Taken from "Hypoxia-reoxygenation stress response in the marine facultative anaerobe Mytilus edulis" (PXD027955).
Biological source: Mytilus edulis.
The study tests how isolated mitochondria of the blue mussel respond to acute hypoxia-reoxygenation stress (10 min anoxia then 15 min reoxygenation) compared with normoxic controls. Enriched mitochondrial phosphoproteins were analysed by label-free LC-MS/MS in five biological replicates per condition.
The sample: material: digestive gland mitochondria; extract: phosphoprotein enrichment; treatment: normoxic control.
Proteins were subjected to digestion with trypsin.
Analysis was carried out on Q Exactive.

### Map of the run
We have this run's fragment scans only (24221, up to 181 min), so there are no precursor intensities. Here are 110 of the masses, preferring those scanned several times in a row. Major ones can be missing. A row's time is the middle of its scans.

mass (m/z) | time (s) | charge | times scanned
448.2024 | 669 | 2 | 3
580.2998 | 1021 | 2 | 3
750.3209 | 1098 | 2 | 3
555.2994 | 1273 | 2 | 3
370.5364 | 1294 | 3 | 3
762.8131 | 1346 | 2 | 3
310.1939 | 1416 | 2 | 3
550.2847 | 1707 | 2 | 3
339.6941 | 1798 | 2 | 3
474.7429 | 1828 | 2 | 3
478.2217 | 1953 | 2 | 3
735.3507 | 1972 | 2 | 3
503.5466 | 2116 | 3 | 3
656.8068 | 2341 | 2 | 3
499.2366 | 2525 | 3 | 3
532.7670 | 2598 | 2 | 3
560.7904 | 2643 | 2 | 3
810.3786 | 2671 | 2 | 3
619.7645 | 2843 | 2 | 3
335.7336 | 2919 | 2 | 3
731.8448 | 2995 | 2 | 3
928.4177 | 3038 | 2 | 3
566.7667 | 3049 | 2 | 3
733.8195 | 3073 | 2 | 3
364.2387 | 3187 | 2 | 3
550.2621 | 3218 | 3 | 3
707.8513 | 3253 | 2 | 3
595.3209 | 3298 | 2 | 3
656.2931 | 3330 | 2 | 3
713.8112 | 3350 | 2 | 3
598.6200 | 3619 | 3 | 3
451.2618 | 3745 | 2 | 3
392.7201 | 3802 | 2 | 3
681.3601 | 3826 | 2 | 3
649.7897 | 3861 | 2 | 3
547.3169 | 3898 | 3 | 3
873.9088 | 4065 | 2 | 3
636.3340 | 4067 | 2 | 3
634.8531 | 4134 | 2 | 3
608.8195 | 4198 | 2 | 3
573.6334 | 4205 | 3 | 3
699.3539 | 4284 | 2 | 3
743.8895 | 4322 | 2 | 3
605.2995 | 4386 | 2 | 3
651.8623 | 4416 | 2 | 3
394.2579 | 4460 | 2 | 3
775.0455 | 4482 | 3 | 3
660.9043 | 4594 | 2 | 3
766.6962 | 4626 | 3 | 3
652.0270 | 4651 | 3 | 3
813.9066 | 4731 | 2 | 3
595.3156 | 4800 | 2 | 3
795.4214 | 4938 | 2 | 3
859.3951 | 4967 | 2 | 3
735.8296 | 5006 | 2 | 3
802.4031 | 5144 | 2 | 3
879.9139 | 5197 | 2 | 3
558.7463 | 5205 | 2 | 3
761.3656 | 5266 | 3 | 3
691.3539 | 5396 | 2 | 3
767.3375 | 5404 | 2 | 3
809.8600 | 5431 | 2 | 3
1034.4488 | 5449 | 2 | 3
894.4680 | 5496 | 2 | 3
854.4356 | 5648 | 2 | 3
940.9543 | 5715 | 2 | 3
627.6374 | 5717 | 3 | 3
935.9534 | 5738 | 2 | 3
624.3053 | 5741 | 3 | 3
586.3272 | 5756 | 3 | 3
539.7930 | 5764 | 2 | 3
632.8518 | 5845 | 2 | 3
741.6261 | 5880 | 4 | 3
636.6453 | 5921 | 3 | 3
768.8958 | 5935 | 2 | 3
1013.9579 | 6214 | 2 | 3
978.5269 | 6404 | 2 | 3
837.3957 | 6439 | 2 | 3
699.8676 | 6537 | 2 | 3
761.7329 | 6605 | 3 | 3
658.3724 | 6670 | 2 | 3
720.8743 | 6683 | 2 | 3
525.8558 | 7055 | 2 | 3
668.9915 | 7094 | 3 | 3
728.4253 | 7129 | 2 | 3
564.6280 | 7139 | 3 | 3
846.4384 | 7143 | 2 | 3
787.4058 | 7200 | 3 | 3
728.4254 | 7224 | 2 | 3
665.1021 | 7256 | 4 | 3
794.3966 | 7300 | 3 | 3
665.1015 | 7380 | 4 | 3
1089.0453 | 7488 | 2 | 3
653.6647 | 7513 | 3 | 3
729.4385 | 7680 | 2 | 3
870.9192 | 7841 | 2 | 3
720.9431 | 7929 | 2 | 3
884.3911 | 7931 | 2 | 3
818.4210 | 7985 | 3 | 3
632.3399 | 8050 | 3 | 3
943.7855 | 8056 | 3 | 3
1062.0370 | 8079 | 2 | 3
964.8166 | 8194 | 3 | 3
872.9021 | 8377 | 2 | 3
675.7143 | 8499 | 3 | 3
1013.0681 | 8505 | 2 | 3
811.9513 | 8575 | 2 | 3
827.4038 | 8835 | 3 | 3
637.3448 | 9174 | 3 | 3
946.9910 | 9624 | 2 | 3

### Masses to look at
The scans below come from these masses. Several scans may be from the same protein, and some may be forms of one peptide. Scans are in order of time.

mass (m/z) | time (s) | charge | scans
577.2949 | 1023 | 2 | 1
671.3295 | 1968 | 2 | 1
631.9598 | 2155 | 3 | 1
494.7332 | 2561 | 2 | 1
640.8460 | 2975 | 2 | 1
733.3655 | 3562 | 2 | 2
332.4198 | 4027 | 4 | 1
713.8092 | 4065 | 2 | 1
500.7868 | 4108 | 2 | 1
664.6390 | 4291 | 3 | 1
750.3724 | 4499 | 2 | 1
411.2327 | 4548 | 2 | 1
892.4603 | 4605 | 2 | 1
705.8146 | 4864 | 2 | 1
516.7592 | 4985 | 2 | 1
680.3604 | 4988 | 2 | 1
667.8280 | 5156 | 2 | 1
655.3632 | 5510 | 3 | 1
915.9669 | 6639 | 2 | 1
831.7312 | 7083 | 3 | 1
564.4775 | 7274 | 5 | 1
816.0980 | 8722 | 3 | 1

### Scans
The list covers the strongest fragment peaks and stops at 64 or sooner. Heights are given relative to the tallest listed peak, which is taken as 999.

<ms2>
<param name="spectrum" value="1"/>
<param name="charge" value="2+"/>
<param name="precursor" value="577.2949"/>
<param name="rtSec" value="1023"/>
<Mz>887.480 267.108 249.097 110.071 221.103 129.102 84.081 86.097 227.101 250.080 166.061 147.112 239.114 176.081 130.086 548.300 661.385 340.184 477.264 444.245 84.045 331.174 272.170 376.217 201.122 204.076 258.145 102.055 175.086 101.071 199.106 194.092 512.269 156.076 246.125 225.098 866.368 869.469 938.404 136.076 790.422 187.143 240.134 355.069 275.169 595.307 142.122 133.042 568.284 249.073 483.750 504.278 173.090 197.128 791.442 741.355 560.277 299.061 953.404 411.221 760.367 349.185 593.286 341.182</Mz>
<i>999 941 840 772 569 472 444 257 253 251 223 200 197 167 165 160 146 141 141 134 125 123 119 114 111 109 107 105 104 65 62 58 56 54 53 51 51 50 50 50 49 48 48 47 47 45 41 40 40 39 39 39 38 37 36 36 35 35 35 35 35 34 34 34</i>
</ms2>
What each peak is: 147.112: y1 +K | 275.169: y2 +Q | 376.217: y3 +T | 477.264: y4 +T | 548.300: y5 +A | 661.385: y6 +I | 790.422: y7 +E | 887.480: y8 +P | 444.245: y8++ | 267.108: b2 +EH | 129.102: y1-H2O | 130.086: y1-NH3 | 258.145: y2-NH3 | 869.469: y8-H2O | 249.097: b2-H2O | 760.367: b7-H2O | 102.055: a1 | 239.114: a2 | 568.284: precursor-H2O++ | 173.090: internal AT | 199.106: internal PE-CO | 227.101: internal PE | 340.184: internal PEI | 411.221: internal PEIA | 512.269: internal PEIAT | 84.045: Imm-E-H2O | 84.081: Imm-K-NH3 | 86.097: Imm-L/I | 101.071: Imm-Q | 110.071: Imm-H
Leading candidate: EHPEIATTQK (prob. 99%)

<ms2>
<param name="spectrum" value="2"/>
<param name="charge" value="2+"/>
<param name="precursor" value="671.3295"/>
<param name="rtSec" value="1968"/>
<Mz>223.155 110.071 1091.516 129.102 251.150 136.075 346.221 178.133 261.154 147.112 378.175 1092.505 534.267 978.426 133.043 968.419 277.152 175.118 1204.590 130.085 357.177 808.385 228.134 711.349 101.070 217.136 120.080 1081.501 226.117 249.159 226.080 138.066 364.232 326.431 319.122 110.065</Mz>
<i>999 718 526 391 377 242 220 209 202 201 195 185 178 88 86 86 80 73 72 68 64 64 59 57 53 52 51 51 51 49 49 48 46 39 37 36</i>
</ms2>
What each peak is: 147.112: y1 +K | 261.154: y2 +N | 534.267: y4 +C(cam)I | 978.426: y8 | 1091.516: y9 +L | 1204.590: y10 +I | 251.150: b2 +HI | 364.232: b3 +L | 808.385: b7 | 968.419: b8 +C(cam) | 1081.501: b9 +I | 129.102: y1-H2O | 130.085: y1-NH3 | 346.221: b3-H2O | 223.155: a2 | 228.134: internal LN | 101.070: Imm-Q | 110.071: Imm-H | 133.043: Imm-C(cam)
Leading candidate: HILNQSDC(cam)INK (prob. 99%)

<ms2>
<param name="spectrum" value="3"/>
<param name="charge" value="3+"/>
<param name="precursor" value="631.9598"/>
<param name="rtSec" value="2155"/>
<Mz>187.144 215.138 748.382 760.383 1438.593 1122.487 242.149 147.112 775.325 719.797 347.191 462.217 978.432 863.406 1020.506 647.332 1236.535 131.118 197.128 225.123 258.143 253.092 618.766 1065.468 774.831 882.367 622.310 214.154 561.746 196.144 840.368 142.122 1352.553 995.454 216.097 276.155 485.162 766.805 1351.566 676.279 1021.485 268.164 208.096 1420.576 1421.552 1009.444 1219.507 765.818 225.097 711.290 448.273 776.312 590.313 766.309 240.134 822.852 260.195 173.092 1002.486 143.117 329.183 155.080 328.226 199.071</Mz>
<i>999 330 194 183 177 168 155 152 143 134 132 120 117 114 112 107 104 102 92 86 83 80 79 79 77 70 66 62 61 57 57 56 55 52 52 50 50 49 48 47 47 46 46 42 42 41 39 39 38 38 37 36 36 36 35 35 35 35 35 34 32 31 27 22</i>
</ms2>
What each peak is: 147.112: y1 +K | 276.155: y2 +E | 347.191: y3 +A | 462.217: y4 +D | 590.313: y5 +K | 647.332: y6 +G | 748.382: y7 +T | 863.406: y8 +D | 978.432: y9 +D | 1065.468: y10 +S | 1122.487: y11 +G | 561.746: y11++ | 1236.535: y12 +N | 618.766: y12++ | 1351.566: y13 +D | 676.279: y13++ | 1438.593: y14 +S | 719.797: y14++ | 840.368: y16++ +LQ | 215.138: b2 +TI | 328.226: b3 +L | 258.143: y2-H2O | 329.183: y3-H2O | 1219.507: y12-NH3 | 1420.576: y14-H2O | 1421.552: y14-NH3 | 711.290: y14-NH3++ | 197.128: b2-H2O | 187.144: a2 | 214.154: internal LQ-CO | 216.097: internal QS | 242.149: internal LQ
Leading candidate: TILQSDNGSDDTGKDAEK (prob. 99%)

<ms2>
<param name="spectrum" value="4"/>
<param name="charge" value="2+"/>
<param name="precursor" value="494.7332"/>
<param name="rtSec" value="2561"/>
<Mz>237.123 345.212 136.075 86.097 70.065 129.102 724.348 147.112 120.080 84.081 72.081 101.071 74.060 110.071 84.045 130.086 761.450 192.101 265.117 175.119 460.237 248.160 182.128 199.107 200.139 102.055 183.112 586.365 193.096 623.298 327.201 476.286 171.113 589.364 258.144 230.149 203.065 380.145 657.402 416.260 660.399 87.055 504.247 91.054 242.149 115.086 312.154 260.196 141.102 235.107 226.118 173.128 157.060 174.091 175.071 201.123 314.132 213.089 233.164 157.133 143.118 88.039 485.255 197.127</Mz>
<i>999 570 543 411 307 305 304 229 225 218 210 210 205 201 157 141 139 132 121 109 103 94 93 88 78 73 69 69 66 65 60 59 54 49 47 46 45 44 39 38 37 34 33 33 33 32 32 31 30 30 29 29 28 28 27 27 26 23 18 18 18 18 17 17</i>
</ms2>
What each peak is: 147.112: y1 +K | 248.160: y2 +T | 345.212: y3 +P | 460.237: y4 +D | 623.298: y5 +Y | 312.154: y5++ | 724.348: y6 +T | 265.117: b2 +TY | 129.102: y1-H2O | 130.086: y1-NH3 | 230.149: y2-H2O | 327.201: y3-H2O | 74.060: a1 | 237.123: a2 | 171.113: internal PT-CO | 199.107: internal PT | 314.132: internal DPT | 380.145: internal TYD | 70.065: Imm-P | 84.081: Imm-K-NH3 | 88.039: Imm-D | 136.075: Imm-Y
Leading candidate: TYTYDPTK (prob. 99%)

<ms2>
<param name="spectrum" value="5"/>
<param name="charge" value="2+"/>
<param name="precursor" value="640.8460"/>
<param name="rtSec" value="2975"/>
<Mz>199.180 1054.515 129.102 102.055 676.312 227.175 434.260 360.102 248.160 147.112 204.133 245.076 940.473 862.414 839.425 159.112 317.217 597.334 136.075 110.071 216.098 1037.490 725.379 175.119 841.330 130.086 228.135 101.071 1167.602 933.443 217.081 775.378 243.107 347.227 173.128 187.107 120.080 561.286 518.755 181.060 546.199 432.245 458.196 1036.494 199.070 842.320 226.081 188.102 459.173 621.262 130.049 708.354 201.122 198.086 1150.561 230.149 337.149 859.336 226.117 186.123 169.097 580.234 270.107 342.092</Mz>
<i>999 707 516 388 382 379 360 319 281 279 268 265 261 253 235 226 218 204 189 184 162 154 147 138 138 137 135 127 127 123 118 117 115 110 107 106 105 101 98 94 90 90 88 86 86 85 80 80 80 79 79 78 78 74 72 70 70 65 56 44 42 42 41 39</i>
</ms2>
What each peak is: 147.112: y1 +K | 248.160: y2 +T | 347.227: y3 +V | 434.260: y4 +S | 725.379: y6 +QY | 839.425: y7 +N | 940.473: y8 +T | 1054.515: y9 +N | 1167.602: y10 +L | 227.175: b2 +IL | 129.102: y1-H2O | 130.086: y1-NH3 | 230.149: y2-H2O | 708.354: y6-NH3 | 1036.494: y9-H2O | 1037.490: y9-NH3 | 518.755: y9-H2O++ | 1150.561: y10-NH3 | 199.180: a2 | 159.112: internal SV-CO | 169.097: internal SV-H2O | 173.128: internal VT-CO | 187.107: internal SV | 188.102: internal NT-CO | 198.086: internal NT-H2O | 201.122: internal VT | 216.098: internal NT | 228.135: internal LN | 243.107: internal NQ | 458.196: internal NTNQ | 101.071: Imm-Q | 136.075: Imm-Y
Leading candidate: ILNTNQYSVTK (prob. 99%)

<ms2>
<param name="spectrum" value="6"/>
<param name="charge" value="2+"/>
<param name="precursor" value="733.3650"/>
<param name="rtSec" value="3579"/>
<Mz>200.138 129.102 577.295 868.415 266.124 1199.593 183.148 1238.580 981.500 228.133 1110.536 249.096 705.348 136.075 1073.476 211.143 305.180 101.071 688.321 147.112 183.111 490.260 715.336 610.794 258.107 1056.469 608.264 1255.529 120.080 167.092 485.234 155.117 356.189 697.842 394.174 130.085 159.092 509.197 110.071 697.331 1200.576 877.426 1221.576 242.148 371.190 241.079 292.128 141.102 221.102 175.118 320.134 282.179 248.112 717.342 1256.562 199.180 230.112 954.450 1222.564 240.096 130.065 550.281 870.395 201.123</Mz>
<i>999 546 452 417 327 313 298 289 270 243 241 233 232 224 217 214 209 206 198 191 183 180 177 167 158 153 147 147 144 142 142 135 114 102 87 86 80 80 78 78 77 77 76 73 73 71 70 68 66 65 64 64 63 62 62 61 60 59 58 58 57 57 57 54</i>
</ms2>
What each peak is: 147.112: y1 +K | 305.180: y3 +TG | 490.260: y5 +GQ | 577.295: y6 +S | 705.348: y7 +Q | 868.415: y8 +Y | 981.500: y9 +L | 1110.536: y10 +E | 1238.580: y11 +Q | 228.133: b2 +NI | 356.189: b3 +Q | 485.234: b4 +E | 129.102: y1-H2O | 130.085: y1-NH3 | 688.321: y7-NH3 | 1221.576: y11-NH3 | 610.794: y11-H2O++ | 200.138: a2 | 230.112: internal QT | 240.096: internal QE-H2O | 242.148: internal IQ | 258.107: internal QE | 292.128: internal YQ | 371.190: internal IQE | 101.071: Imm-Q | 136.075: Imm-Y
Leading candidate: NIQELYQSGQTGK (prob. 99%)

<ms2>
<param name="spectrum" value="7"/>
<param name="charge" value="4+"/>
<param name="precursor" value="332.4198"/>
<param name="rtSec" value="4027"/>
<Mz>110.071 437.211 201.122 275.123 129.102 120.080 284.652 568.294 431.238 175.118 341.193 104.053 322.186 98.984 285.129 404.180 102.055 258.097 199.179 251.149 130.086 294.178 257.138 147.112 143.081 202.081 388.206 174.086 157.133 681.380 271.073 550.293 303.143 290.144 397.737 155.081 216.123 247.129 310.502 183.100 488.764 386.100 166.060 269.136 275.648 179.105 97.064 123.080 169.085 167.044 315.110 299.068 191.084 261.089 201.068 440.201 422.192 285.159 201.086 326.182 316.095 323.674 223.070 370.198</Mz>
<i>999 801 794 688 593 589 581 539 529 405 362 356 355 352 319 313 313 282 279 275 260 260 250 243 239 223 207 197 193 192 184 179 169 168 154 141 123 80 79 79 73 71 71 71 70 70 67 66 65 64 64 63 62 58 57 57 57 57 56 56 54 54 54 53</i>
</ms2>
What each peak is: 147.112: y1 +K | 294.178: y2 +F | 431.238: y3 +H | 216.123: y3++ | 568.294: y4 +H | 284.652: y4++ | 681.380: y5 +I | 341.193: y5++ | 397.737: y6++ +L | 202.081: b2 +NS | 129.102: y1-H2O | 130.086: y1-NH3 | 488.764: y8-H2O++ | 315.110: b3-H2O | 316.095: b3-NH3 | 440.201: b8-NH3++ | 174.086: a2 | 388.206: internal IHH | 422.192: internal HHF | 102.055: Imm-E | 104.053: Imm-M | 110.071: Imm-H | 120.080: Imm-F
Leading candidate: NSMEALIHHFK (prob. 99%)

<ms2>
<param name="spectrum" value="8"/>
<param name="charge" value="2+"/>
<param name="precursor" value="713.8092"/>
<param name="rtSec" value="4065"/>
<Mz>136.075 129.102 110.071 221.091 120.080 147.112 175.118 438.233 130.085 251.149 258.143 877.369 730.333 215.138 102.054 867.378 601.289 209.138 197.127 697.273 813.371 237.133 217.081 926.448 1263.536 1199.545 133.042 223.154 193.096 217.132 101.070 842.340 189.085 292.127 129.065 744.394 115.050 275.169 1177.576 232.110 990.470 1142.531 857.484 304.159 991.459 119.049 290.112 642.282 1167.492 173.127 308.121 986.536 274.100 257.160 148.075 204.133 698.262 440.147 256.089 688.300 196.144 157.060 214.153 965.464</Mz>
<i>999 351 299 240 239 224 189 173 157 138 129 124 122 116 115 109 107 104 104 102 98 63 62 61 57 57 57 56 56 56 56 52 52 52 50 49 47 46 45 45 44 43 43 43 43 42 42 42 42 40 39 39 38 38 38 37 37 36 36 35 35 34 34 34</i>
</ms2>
What each peak is: 147.112: y1 +K | 275.169: y2 +Q | 438.233: y3 +Y | 601.289: y4 +Y | 730.333: y5 +E | 877.369: y6 +M(ox) | 990.470: y7 +L | 1263.536: y10 +GSE | 221.091: b2 +YG | 308.121: b3 +S | 697.273: b6 +ELM(ox) | 129.102: y1-H2O | 130.085: y1-NH3 | 257.160: y2-H2O | 258.143: y2-NH3 | 813.371: y6-CH4SO | 926.448: y7-CH4SO | 1142.531: y9-CH4SO | 1199.545: y10-CH4SO | 290.112: b3-H2O | 193.096: a2 | 189.085: internal SE-CO | 217.081: internal SE | 256.089: internal GSE-H2O | 274.100: internal GSE | 292.127: internal YQ | 440.147: internal M(ox)EY | 101.070: Imm-Q | 102.054: Imm-E | 136.075: Imm-Y
Leading candidate: YGSELM(ox)EYYQK (prob. 90%)

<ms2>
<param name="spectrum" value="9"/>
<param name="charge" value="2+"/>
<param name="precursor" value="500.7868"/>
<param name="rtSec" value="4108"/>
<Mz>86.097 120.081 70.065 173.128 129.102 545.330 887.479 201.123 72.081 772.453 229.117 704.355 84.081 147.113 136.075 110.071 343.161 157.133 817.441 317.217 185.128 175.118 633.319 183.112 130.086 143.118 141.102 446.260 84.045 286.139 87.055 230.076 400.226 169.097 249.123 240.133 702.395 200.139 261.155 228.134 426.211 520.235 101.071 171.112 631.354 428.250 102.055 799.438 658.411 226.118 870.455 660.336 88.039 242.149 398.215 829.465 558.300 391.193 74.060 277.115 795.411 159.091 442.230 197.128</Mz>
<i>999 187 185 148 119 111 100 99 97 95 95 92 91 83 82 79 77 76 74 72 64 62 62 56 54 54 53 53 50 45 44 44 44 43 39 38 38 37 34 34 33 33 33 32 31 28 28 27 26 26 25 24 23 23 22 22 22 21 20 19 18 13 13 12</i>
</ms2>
What each peak is: 147.113: y1 +K | 317.217: y3 +GI | 446.260: y4 +E | 545.330: y5 +V | 658.411: y6 +I | 772.453: y7 +N | 887.479: y8 +D | 229.117: b2 +ID | 343.161: b3 +N | 129.102: y1-H2O | 130.086: y1-NH3 | 428.250: y4-H2O | 870.455: y8-NH3 | 201.123: a2 | 143.118: internal GI-CO | 171.112: internal GI | 200.139: internal NI-CO | 228.134: internal NI | 230.076: internal DN | 286.139: internal VEG | 442.230: internal DNIV | 72.081: Imm-V | 84.045: Imm-E-H2O | 84.081: Imm-K-NH3 | 86.097: Imm-L/I | 87.055: Imm-N | 88.039: Imm-D | 102.055: Imm-E
Leading candidate: IDNIVEGIK (prob. 99%)

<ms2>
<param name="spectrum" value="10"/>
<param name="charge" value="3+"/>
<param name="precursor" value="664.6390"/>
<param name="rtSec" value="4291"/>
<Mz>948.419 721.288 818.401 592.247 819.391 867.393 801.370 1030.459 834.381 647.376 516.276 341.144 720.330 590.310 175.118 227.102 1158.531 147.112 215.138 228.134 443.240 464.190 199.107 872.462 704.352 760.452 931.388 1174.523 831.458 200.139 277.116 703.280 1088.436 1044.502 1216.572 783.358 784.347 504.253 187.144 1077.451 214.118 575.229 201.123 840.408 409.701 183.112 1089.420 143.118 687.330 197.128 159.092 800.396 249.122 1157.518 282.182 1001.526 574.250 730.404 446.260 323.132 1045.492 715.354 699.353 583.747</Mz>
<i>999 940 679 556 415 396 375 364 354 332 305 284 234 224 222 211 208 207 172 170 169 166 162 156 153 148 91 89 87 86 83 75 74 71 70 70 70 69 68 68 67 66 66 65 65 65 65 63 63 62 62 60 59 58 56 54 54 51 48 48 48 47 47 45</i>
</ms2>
What each peak is: 175.118: y1 +R | 464.190: y3 +C(cam)E | 592.247: y4 +Q | 721.288: y5 +E | 834.381: y6 +I | 948.419: y7 +N | 1077.451: y8 +E | 1174.523: y9 +P | 443.240: b4 | 590.310: b5 +F | 704.352: b6 +N | 818.401: b7 +N | 409.701: b7++ | 1044.502: b9 +PE | 1158.531: b10 +N | 574.250: y4-H2O | 575.229: y4-NH3 | 703.280: y5-H2O | 931.388: y7-NH3 | 687.330: b6-NH3 | 800.396: b7-H2O | 801.370: b7-NH3 | 199.107: internal PE-CO | 200.139: internal NI-CO | 227.102: internal PE | 228.134: internal NI | 323.132: internal NPE-H2O | 341.144: internal NPE | 159.092: Imm-W
Leading candidate: KGWAFNNPENIEQC(cam)ER (prob. 99%)

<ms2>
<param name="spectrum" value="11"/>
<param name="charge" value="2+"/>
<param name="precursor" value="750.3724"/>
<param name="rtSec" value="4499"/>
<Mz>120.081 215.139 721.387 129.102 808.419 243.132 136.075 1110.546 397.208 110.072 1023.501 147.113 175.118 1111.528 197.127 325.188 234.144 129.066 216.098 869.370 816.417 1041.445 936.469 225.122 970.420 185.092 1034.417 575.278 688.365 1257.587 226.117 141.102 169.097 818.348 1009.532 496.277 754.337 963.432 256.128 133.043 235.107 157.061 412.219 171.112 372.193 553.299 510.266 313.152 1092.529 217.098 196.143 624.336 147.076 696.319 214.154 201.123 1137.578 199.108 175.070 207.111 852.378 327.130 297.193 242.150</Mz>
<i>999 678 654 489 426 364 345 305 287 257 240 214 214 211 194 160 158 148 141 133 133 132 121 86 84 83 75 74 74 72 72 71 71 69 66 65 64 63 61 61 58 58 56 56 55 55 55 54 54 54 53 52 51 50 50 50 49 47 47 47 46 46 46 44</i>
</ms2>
What each peak is: 147.113: y1 +K | 234.144: y2 +S | 397.208: y3 +Y | 496.277: y4 +V | 553.299: y5 +G | 624.336: y6 +A | 721.387: y7 +P | 808.419: y8 +S | 936.469: y9 +Q | 1023.501: y10 +S | 1110.546: y11 +S | 243.132: b2 +EL | 129.102: y1-H2O | 1092.529: y11-H2O | 225.122: b2-H2O | 372.193: b3-H2O | 215.139: a2 | 129.066: internal AG | 141.102: internal PA-CO | 147.076: internal SS-CO | 157.061: internal SS-H2O | 169.097: internal PA | 175.070: internal SS | 185.092: internal SP | 207.111: internal FS-CO | 216.098: internal SQ | 217.098: internal FS-H2O | 226.117: internal PAG | 235.107: internal FS | 256.128: internal SPA | 313.152: internal QSP | 325.188: internal PAGV | 575.278: internal PAGVYS | 120.081: Imm-F | 136.075: Imm-Y
Leading candidate: ELFSSQSPAGVYSK (prob. 99%)

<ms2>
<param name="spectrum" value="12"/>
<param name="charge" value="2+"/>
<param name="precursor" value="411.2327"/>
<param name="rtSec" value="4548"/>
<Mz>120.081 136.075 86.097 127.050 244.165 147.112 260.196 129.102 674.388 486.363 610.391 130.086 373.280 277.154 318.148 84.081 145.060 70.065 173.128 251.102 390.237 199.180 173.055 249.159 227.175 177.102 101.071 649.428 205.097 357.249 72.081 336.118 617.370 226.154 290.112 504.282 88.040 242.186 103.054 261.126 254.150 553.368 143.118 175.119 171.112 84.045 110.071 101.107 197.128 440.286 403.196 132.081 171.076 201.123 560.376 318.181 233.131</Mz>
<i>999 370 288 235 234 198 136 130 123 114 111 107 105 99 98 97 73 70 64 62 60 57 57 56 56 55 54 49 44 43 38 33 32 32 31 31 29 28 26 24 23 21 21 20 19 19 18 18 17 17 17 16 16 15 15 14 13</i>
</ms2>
What each peak is: 147.112: y1 +K | 244.165: y2 +P | 357.249: y3 +L | 504.282: y4 +M(ox) | 617.370: y5 +L | 674.388: y6 +G | 205.097: b2 +FG | 318.181: b3 +L | 129.102: y1-H2O | 130.086: y1-NH3 | 226.154: y2-H2O | 440.286: y4-CH4SO | 553.368: y5-CH4SO | 610.391: y6-CH4SO | 177.102: a2 | 143.118: internal GL-CO | 171.112: internal GL | 233.131: internal LM(ox)-CO | 261.126: internal LM(ox) | 318.148: internal GLM(ox) | 70.065: Imm-P | 84.081: Imm-K-NH3 | 86.097: Imm-L/I | 101.107: Imm-K | 120.081: Imm-F
Leading candidate: FGLM(ox)LPK (prob. 99%)
Looks chimeric with: GDYLLLK, charge 2, m/z 411.24; its peaks: 173.055: b2 | 260.196: y2 | 336.118: b3 | 373.280: y3 | 486.363: y4 | 649.428: y5

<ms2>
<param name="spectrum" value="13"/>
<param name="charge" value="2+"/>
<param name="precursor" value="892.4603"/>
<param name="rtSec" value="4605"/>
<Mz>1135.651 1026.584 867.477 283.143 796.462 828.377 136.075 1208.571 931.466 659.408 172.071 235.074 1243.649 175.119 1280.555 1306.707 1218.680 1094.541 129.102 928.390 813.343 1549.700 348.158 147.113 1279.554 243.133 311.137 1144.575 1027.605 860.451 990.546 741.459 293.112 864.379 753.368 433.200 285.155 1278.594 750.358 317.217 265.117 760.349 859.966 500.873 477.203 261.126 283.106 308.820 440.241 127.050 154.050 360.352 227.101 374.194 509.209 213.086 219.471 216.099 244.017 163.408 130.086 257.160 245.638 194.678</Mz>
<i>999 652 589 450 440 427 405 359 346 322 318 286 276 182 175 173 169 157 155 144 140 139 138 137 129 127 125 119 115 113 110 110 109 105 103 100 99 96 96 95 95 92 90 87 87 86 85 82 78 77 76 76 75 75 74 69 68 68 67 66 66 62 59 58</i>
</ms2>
What each peak is: no ion series assigned
Leading candidate: unassigned

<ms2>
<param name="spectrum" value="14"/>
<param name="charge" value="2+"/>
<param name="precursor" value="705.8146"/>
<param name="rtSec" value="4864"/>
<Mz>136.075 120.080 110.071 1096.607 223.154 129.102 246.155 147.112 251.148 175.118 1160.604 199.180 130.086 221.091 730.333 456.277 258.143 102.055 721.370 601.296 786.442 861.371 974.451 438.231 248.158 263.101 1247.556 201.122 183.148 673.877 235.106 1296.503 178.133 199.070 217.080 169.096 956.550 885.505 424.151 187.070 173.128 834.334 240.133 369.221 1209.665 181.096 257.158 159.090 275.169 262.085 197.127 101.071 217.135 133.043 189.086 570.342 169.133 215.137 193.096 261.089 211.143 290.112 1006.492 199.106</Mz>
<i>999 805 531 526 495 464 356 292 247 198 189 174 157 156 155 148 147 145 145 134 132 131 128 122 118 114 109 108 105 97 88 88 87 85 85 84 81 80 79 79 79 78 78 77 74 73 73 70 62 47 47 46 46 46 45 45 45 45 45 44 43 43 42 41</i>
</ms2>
Relative to scan 8, this peptide measures about 15.99 Da lighter. Recurring here: that scan's b2, y1, y2, y3, y4 and y5. Moved by the same mass: that scan's y6 to 861.371, y10 to 1247.556.
What each peak is: 147.112: y1 +K | 275.169: y2 +Q | 438.231: y3 +Y | 601.296: y4 +Y | 730.333: y5 +E | 861.371: y6 +M | 974.451: y7 +L | 1247.556: y10 +GSE | 221.091: b2 +YG | 129.102: y1-H2O | 130.086: y1-NH3 | 257.158: y2-H2O | 258.143: y2-NH3 | 290.112: b3-H2O | 193.096: a2 | 424.151: internal MEY | 101.071: Imm-Q | 102.055: Imm-E | 136.075: Imm-Y
Leading candidate: YGSELMEYYQK (prob. 99%)

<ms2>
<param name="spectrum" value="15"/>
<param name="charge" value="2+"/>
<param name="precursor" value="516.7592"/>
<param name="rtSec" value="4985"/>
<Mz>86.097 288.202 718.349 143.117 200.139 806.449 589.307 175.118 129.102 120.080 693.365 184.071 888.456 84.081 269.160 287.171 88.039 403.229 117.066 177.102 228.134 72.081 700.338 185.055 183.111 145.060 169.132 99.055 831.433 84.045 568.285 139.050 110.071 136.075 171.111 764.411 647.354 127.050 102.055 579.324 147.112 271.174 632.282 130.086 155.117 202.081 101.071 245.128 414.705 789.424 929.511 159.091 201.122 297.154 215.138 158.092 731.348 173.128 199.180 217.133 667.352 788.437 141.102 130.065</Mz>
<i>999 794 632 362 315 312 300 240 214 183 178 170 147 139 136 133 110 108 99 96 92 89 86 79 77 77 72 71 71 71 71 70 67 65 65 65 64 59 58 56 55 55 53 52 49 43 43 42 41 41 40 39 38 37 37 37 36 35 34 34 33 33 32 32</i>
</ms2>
What each peak is: 175.118: y1 +R | 288.202: y2 +L | 403.229: y3 +D | 589.307: y4 +W | 718.349: y5 +E | 831.433: y6 +I | 888.456: y7 +G | 145.060: b2 +GS | 202.081: b3 +G | 158.092: y1-NH3 | 271.174: y2-NH3 | 700.338: y5-H2O | 127.050: b2-H2O | 184.071: b3-H2O | 297.154: b4-H2O | 117.066: a2 | 143.117: internal GI-CO | 171.111: internal GI | 84.045: Imm-E-H2O | 86.097: Imm-L/I | 88.039: Imm-D | 102.055: Imm-E | 159.091: Imm-W
Leading candidate: GSGIEWDLR (prob. 99%)

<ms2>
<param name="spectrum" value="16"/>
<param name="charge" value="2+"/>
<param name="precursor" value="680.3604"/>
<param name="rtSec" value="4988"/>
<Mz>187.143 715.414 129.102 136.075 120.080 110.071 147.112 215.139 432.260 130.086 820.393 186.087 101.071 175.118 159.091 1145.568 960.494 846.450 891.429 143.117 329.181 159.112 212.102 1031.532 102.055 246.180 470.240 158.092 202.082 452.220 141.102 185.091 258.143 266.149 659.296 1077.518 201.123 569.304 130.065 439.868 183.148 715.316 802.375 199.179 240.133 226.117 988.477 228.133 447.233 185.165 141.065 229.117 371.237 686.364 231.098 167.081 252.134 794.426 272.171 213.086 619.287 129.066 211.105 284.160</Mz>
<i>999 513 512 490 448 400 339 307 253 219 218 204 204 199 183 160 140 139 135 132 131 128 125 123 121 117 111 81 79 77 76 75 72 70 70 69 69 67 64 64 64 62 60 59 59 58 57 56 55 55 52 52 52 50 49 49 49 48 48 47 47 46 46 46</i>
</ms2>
What each peak is: 147.112: y1 +K | 246.180: y2 +V | 432.260: y3 +W | 715.414: y6 +PSV | 846.450: y7 +M | 960.494: y8 +N | 1031.532: y9 +A | 1145.568: y10 +N | 215.139: b2 +TL | 329.181: b3 +N | 129.102: y1-H2O | 130.086: y1-NH3 | 187.143: a2 | 266.149: internal PSV-H2O | 284.160: internal PSV | 470.240: internal PSVW | 569.304: internal PSVWV | 159.091: Imm-W
Leading candidate: TLNANMPSVWVK (prob. 99%)

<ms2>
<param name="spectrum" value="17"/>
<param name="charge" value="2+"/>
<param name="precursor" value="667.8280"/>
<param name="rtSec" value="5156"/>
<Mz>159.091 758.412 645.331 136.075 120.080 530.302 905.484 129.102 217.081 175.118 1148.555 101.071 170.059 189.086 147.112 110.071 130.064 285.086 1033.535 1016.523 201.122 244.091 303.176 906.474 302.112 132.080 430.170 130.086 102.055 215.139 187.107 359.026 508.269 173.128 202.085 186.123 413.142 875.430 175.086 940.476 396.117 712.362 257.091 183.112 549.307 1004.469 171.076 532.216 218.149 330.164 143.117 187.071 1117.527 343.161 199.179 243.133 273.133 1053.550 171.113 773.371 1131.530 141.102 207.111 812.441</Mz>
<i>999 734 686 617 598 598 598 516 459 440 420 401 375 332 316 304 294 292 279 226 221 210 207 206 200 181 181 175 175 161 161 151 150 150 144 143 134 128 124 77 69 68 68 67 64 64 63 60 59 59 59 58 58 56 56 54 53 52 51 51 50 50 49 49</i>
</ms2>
What each peak is: 175.118: y1 +R | 303.176: y2 +Q | 530.302: y4 +QV | 645.331: y5 +D | 758.412: y6 +I | 905.484: y7 +F | 1033.535: y8 +Q | 1148.555: y9 +D | 302.112: b2 +WD | 430.170: b3 +Q | 508.269: y8-H2O++ | 1131.530: y9-NH3 | 413.142: b3-NH3 | 244.091: internal DQ | 343.161: internal DQV | 101.071: Imm-Q | 120.080: Imm-F | 159.091: Imm-W
Leading candidate: WDQFIDQVQR (prob. 99%)

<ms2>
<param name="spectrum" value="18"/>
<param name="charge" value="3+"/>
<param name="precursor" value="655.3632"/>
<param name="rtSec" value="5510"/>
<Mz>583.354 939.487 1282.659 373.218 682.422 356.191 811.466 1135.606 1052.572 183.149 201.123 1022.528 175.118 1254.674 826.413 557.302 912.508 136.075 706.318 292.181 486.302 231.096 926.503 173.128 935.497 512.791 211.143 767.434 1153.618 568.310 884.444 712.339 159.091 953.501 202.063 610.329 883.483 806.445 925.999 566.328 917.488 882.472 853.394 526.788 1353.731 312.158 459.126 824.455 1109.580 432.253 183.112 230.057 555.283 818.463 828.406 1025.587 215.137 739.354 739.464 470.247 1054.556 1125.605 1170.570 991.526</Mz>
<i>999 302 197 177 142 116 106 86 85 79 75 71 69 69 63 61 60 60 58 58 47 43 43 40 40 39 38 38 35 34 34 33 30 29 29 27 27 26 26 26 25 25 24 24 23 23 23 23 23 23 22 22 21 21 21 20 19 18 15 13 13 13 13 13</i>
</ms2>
What each peak is: 175.118: y1 +R | 373.218: y3 +PT | 486.302: y4 +L | 583.354: y5 +P | 292.181: y5++ | 682.422: y6 +V | 811.466: y7 +E | 912.508: y8 +T | 1025.587: y9 +L | 925.999: y17++ | 201.123: b2 +LS | 557.302: b5 +EAR | 767.434: b7 +PI | 824.455: b8 +G | 939.487: b9 +D | 470.247: b9++ | 1052.572: b10 +L | 526.788: b10++ | 1153.618: b11 +T | 1282.659: b12 +E | 356.191: y3-NH3 | 566.328: y5-NH3 | 917.488: y17-NH3++ | 183.112: b2-H2O | 312.158: b3-H2O | 806.445: b8-H2O | 1135.606: b11-H2O | 568.310: b11-H2O++ | 173.128: a2 | 183.149: internal PI-CO | 211.143: internal PI | 215.137: internal LT | 231.096: internal TE | 926.503: y17++ isotope
Leading candidate: LSEARPIGDLTEVPLPTR (prob. 99%)

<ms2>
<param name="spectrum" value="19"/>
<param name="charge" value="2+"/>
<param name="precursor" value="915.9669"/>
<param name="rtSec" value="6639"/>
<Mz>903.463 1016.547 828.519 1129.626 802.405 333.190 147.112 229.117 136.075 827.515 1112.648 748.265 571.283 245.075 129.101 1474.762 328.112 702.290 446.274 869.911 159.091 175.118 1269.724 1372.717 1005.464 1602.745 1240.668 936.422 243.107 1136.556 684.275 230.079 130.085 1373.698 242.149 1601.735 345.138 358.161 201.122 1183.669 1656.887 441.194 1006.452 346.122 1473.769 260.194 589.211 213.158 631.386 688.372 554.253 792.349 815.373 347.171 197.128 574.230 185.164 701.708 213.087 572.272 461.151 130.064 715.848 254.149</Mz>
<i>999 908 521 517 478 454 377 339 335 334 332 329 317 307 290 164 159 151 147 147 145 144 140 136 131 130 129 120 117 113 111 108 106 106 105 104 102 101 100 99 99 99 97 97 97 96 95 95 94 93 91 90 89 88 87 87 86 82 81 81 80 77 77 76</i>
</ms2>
What each peak is: 147.112: y1 +K | 333.190: y2 +W | 446.274: y3 +I | 688.372: y5 +NQ | 903.463: y7 +TN | 1016.547: y8 +L | 1129.626: y9 +L | 1372.717: y11 +DQ | 1473.769: y12 +T | 229.117: b2 +ID | 358.161: b3 +E | 574.230: b5 +TD | 702.290: b6 +Q | 815.373: b7 +L | 129.101: y1-H2O | 130.085: y1-NH3 | 1240.668: y10-NH3 | 441.194: b4-H2O | 684.275: b6-H2O | 201.122: a2 | 242.149: internal QL | 243.107: internal NQ | 245.075: internal DE | 328.112: internal DET-H2O | 345.138: internal TDQ | 346.122: internal DET | 461.151: internal DETD | 159.091: Imm-W | 1474.762: y12 isotope
Leading candidate: IDETDQLLTNNQIWK (prob. 99%)

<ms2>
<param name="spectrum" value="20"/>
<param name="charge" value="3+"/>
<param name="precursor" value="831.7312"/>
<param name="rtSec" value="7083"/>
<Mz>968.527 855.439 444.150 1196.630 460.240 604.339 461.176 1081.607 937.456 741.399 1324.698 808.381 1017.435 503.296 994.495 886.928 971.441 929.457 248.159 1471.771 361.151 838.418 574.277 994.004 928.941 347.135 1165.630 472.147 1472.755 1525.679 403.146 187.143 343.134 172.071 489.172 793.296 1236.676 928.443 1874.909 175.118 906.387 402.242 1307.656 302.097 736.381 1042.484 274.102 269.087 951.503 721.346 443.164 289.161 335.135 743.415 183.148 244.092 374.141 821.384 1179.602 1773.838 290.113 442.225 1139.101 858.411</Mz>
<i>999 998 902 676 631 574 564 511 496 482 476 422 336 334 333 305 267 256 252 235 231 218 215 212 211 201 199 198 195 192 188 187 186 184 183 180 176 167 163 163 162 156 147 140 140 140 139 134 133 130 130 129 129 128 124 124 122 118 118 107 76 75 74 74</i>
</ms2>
What each peak is: 175.118: y1 +R | 289.161: y2 +N | 402.242: y3 +L | 503.296: y4 +T | 604.339: y5 +T | 741.399: y6 +H | 855.439: y7 +N | 968.527: y8 +I | 1081.607: y9 +I | 1196.630: y10 +D | 1324.698: y11 +Q | 1471.771: y12 +F | 736.381: y12++ | 858.411: y14++ +DE | 886.928: y15++ +G | 937.456: y16++ +T | 994.004: y17++ +I | 172.071: b2 +NG | 343.134: b4 +NG | 838.418: y7-NH3 | 951.503: y8-NH3 | 1179.602: y10-NH3 | 1307.656: y11-NH3 | 928.443: y16-H2O++ | 928.941: y16-NH3++ | 269.087: b3-NH3 | 489.172: b5-NH3 | 244.092: internal QD | 274.102: internal TGD | 302.097: internal GDE | 335.135: internal NGY | 403.146: internal TGDE
Leading candidate: NGNGYITGDEFQDIINHTTLNR selected as M+1 (prob. 98%)

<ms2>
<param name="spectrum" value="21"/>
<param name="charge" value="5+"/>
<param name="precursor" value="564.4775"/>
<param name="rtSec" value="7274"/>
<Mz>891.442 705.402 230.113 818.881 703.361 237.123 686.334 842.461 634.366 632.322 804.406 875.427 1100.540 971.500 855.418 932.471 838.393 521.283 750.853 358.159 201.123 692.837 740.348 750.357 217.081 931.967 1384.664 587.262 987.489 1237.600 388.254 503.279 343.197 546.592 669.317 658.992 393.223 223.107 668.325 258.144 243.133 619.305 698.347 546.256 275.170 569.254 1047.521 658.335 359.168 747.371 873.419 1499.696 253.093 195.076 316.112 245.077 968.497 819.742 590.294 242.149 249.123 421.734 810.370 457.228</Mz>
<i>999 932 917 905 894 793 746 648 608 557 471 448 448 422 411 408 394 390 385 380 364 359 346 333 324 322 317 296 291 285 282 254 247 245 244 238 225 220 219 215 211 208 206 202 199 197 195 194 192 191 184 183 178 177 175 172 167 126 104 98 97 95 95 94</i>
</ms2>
What each peak is: 393.223: y3 +AFR | 521.283: y4 +Q | 634.366: y5 +L | 705.402: y6 +A | 842.461: y7 +H | 421.734: y7++ | 971.500: y8 +E | 1100.540: y9 +E | 1237.600: y10 +H | 619.305: y10++ | 1384.664: y11 +F | 692.837: y11++ | 1499.696: y12 +D | 750.357: y12++ | 818.881: y13++ +H | 546.256: y13+++ | 875.427: y14++ +I | 931.967: y15++ +L | 873.419: y21+++ | 201.123: b2 +VT | 987.489: y16-NH3++ | 810.370: b7-H2O | 343.197: internal TQL | 546.592: y13+++ isotope | 750.853: y12++ isotope | 932.471: y15++ isotope
Leading candidate: VTYSEFTQLIHDFHEEHALQAFR (prob. 99%)

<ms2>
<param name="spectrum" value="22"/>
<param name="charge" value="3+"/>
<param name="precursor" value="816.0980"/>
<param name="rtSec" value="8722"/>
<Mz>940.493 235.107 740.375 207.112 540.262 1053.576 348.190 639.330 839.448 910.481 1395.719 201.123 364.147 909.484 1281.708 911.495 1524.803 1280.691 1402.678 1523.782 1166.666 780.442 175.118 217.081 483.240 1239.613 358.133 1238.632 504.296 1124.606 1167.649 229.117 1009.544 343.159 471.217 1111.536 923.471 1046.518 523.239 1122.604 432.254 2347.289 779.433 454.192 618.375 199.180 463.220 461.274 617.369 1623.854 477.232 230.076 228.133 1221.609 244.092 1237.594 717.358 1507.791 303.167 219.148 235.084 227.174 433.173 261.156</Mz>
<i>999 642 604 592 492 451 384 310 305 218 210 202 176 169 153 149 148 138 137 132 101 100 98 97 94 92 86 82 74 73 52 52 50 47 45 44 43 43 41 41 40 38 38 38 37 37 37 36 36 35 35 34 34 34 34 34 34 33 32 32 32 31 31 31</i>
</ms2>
What each peak is: 175.118: y1 +R | 483.240: y5 | 540.262: y6 +G | 639.330: y7 +V | 740.375: y8 +T | 839.448: y9 +V | 940.493: y10 +T | 1053.576: y11 +I | 1166.666: y12 +L | 1280.691: y13 +N | 1395.719: y14 +D | 1523.782: y15 +Q | 235.107: b2 +SF | 348.190: b3 +L | 461.274: b4 +L | 523.239: y6-NH3 | 207.112: a2 | 199.180: internal LL-CO | 201.123: internal LS | 217.081: internal SE | 227.174: internal LL | 228.133: internal VQ | 230.076: internal DN | 244.092: internal QD | 261.156: internal FL | 343.159: internal VQD | 358.133: internal QDN | 364.147: internal SEF | 471.217: internal QDNL | 477.232: internal LSEF
Leading candidate: SFLLSEFVQDNLITVTVGGGGHR (prob. 99%)

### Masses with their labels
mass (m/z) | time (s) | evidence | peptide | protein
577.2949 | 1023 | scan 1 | EHPEIATTQK | SPAG9 (A0A8S3RA38)
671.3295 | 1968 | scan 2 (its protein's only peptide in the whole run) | HILNQSDC(cam)INK | Large ribosomal subunit protein mL62 (A0A8S3UAD4) (rests on one peptide)
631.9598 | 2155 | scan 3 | TILQSDNGSDDTGKDAEK | SERINC1_3 (A0A8S3TMB9)
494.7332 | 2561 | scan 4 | TYTYDPTK | YidC (A0A8S3UXP7)
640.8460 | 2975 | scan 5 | ILNTNQYSVTK | Endoplasmic reticulum-Golgi intermediate compartment protein 3 (A0A8S3PXU0)
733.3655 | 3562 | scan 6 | NIQELYQSGQTGK | GIT2 (A0A8S3TUU6)
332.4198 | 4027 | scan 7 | NSMEALIHHFK | Complex I-49kD (A0A8S3RW55)
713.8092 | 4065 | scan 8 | YGSELM(ox)EYYQK | YidC (A0A8S3UXP7)
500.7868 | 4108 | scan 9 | IDNIVEGIK | YidC (A0A8S3UXP7)
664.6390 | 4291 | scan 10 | KGWAFNNPENIEQC(cam)ER | Endoplasmic reticulum-Golgi intermediate compartment protein 3 (A0A8S3PXU0)
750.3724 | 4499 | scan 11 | ELFSSQSPAGVYSK | TIM21-like protein, mitochondrial (A0A8S3TXW2)
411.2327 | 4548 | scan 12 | FGLM(ox)LPK | SLC25A12_13 (A0A8S3R2V2)
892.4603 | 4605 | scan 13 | unknown | -
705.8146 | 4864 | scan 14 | YGSELMEYYQK | YidC (A0A8S3UXP7)
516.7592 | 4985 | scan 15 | GSGIEWDLR | Complex I-49kD (A0A8S3RW55)
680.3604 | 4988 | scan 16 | TLNANMPSVWVK | SERINC1_3 (A0A8S3TMB9)
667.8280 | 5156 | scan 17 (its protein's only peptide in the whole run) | WDQFIDQVQR | STARD3 (A0A8S3PTJ2) (rests on one peptide)
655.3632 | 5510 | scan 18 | LSEARPIGDLTEVPLPTR | Anion exchange protein (A0A8S3UE37)
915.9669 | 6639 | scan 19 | IDETDQLLTNNQIWK | Complex I-49kD (A0A8S3RW55)
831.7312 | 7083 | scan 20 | NGNGYITGDEFQDIINHTTLNR selected as M+1 | SLC25A12_13 (A0A8S3R2V2)
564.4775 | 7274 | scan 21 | VTYSEFTQLIHDFHEEHALQAFR | SLC25A12_13 (A0A8S3R2V2)
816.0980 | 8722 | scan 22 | SFLLSEFVQDNLITVTVGGGGHR | SLC25A12_13 (A0A8S3R2V2)

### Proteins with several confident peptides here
- Scans 3 and 16: 2 peptides of SERINC1_3 (MEDL_47464, A0A8S3TMB9). These scans cover residues 362-379 and 426-437 of its 1315 residues.
- Scans 4, 8, 9 and 14: 3 peptides of YidC (MEDL_62053, A0A8S3UXP7). These scans cover residues 167-177, 368-375 and 400-408 of its 413 residues.
- Scans 5 and 10: 2 peptides of Endoplasmic reticulum-Golgi intermediate compartment protein 3 (MEDL_3341, A0A8S3PXU0). These scans cover residues 174-189 and 299-309 of its 388 residues.
- Scans 7, 15 and 19: 3 peptides of Complex I-49kD (MEDL_26464, A0A8S3RW55). These scans cover residues 180-194, 220-228 and 298-308 of its 388 residues.
- Scans 12, 20, 21 and 22: 4 peptides of SLC25A12_13 (MEDL_17597, A0A8S3R2V2). These scans cover residues 135-156, 179-201, 225-247 and 689-695 of its 701 residues.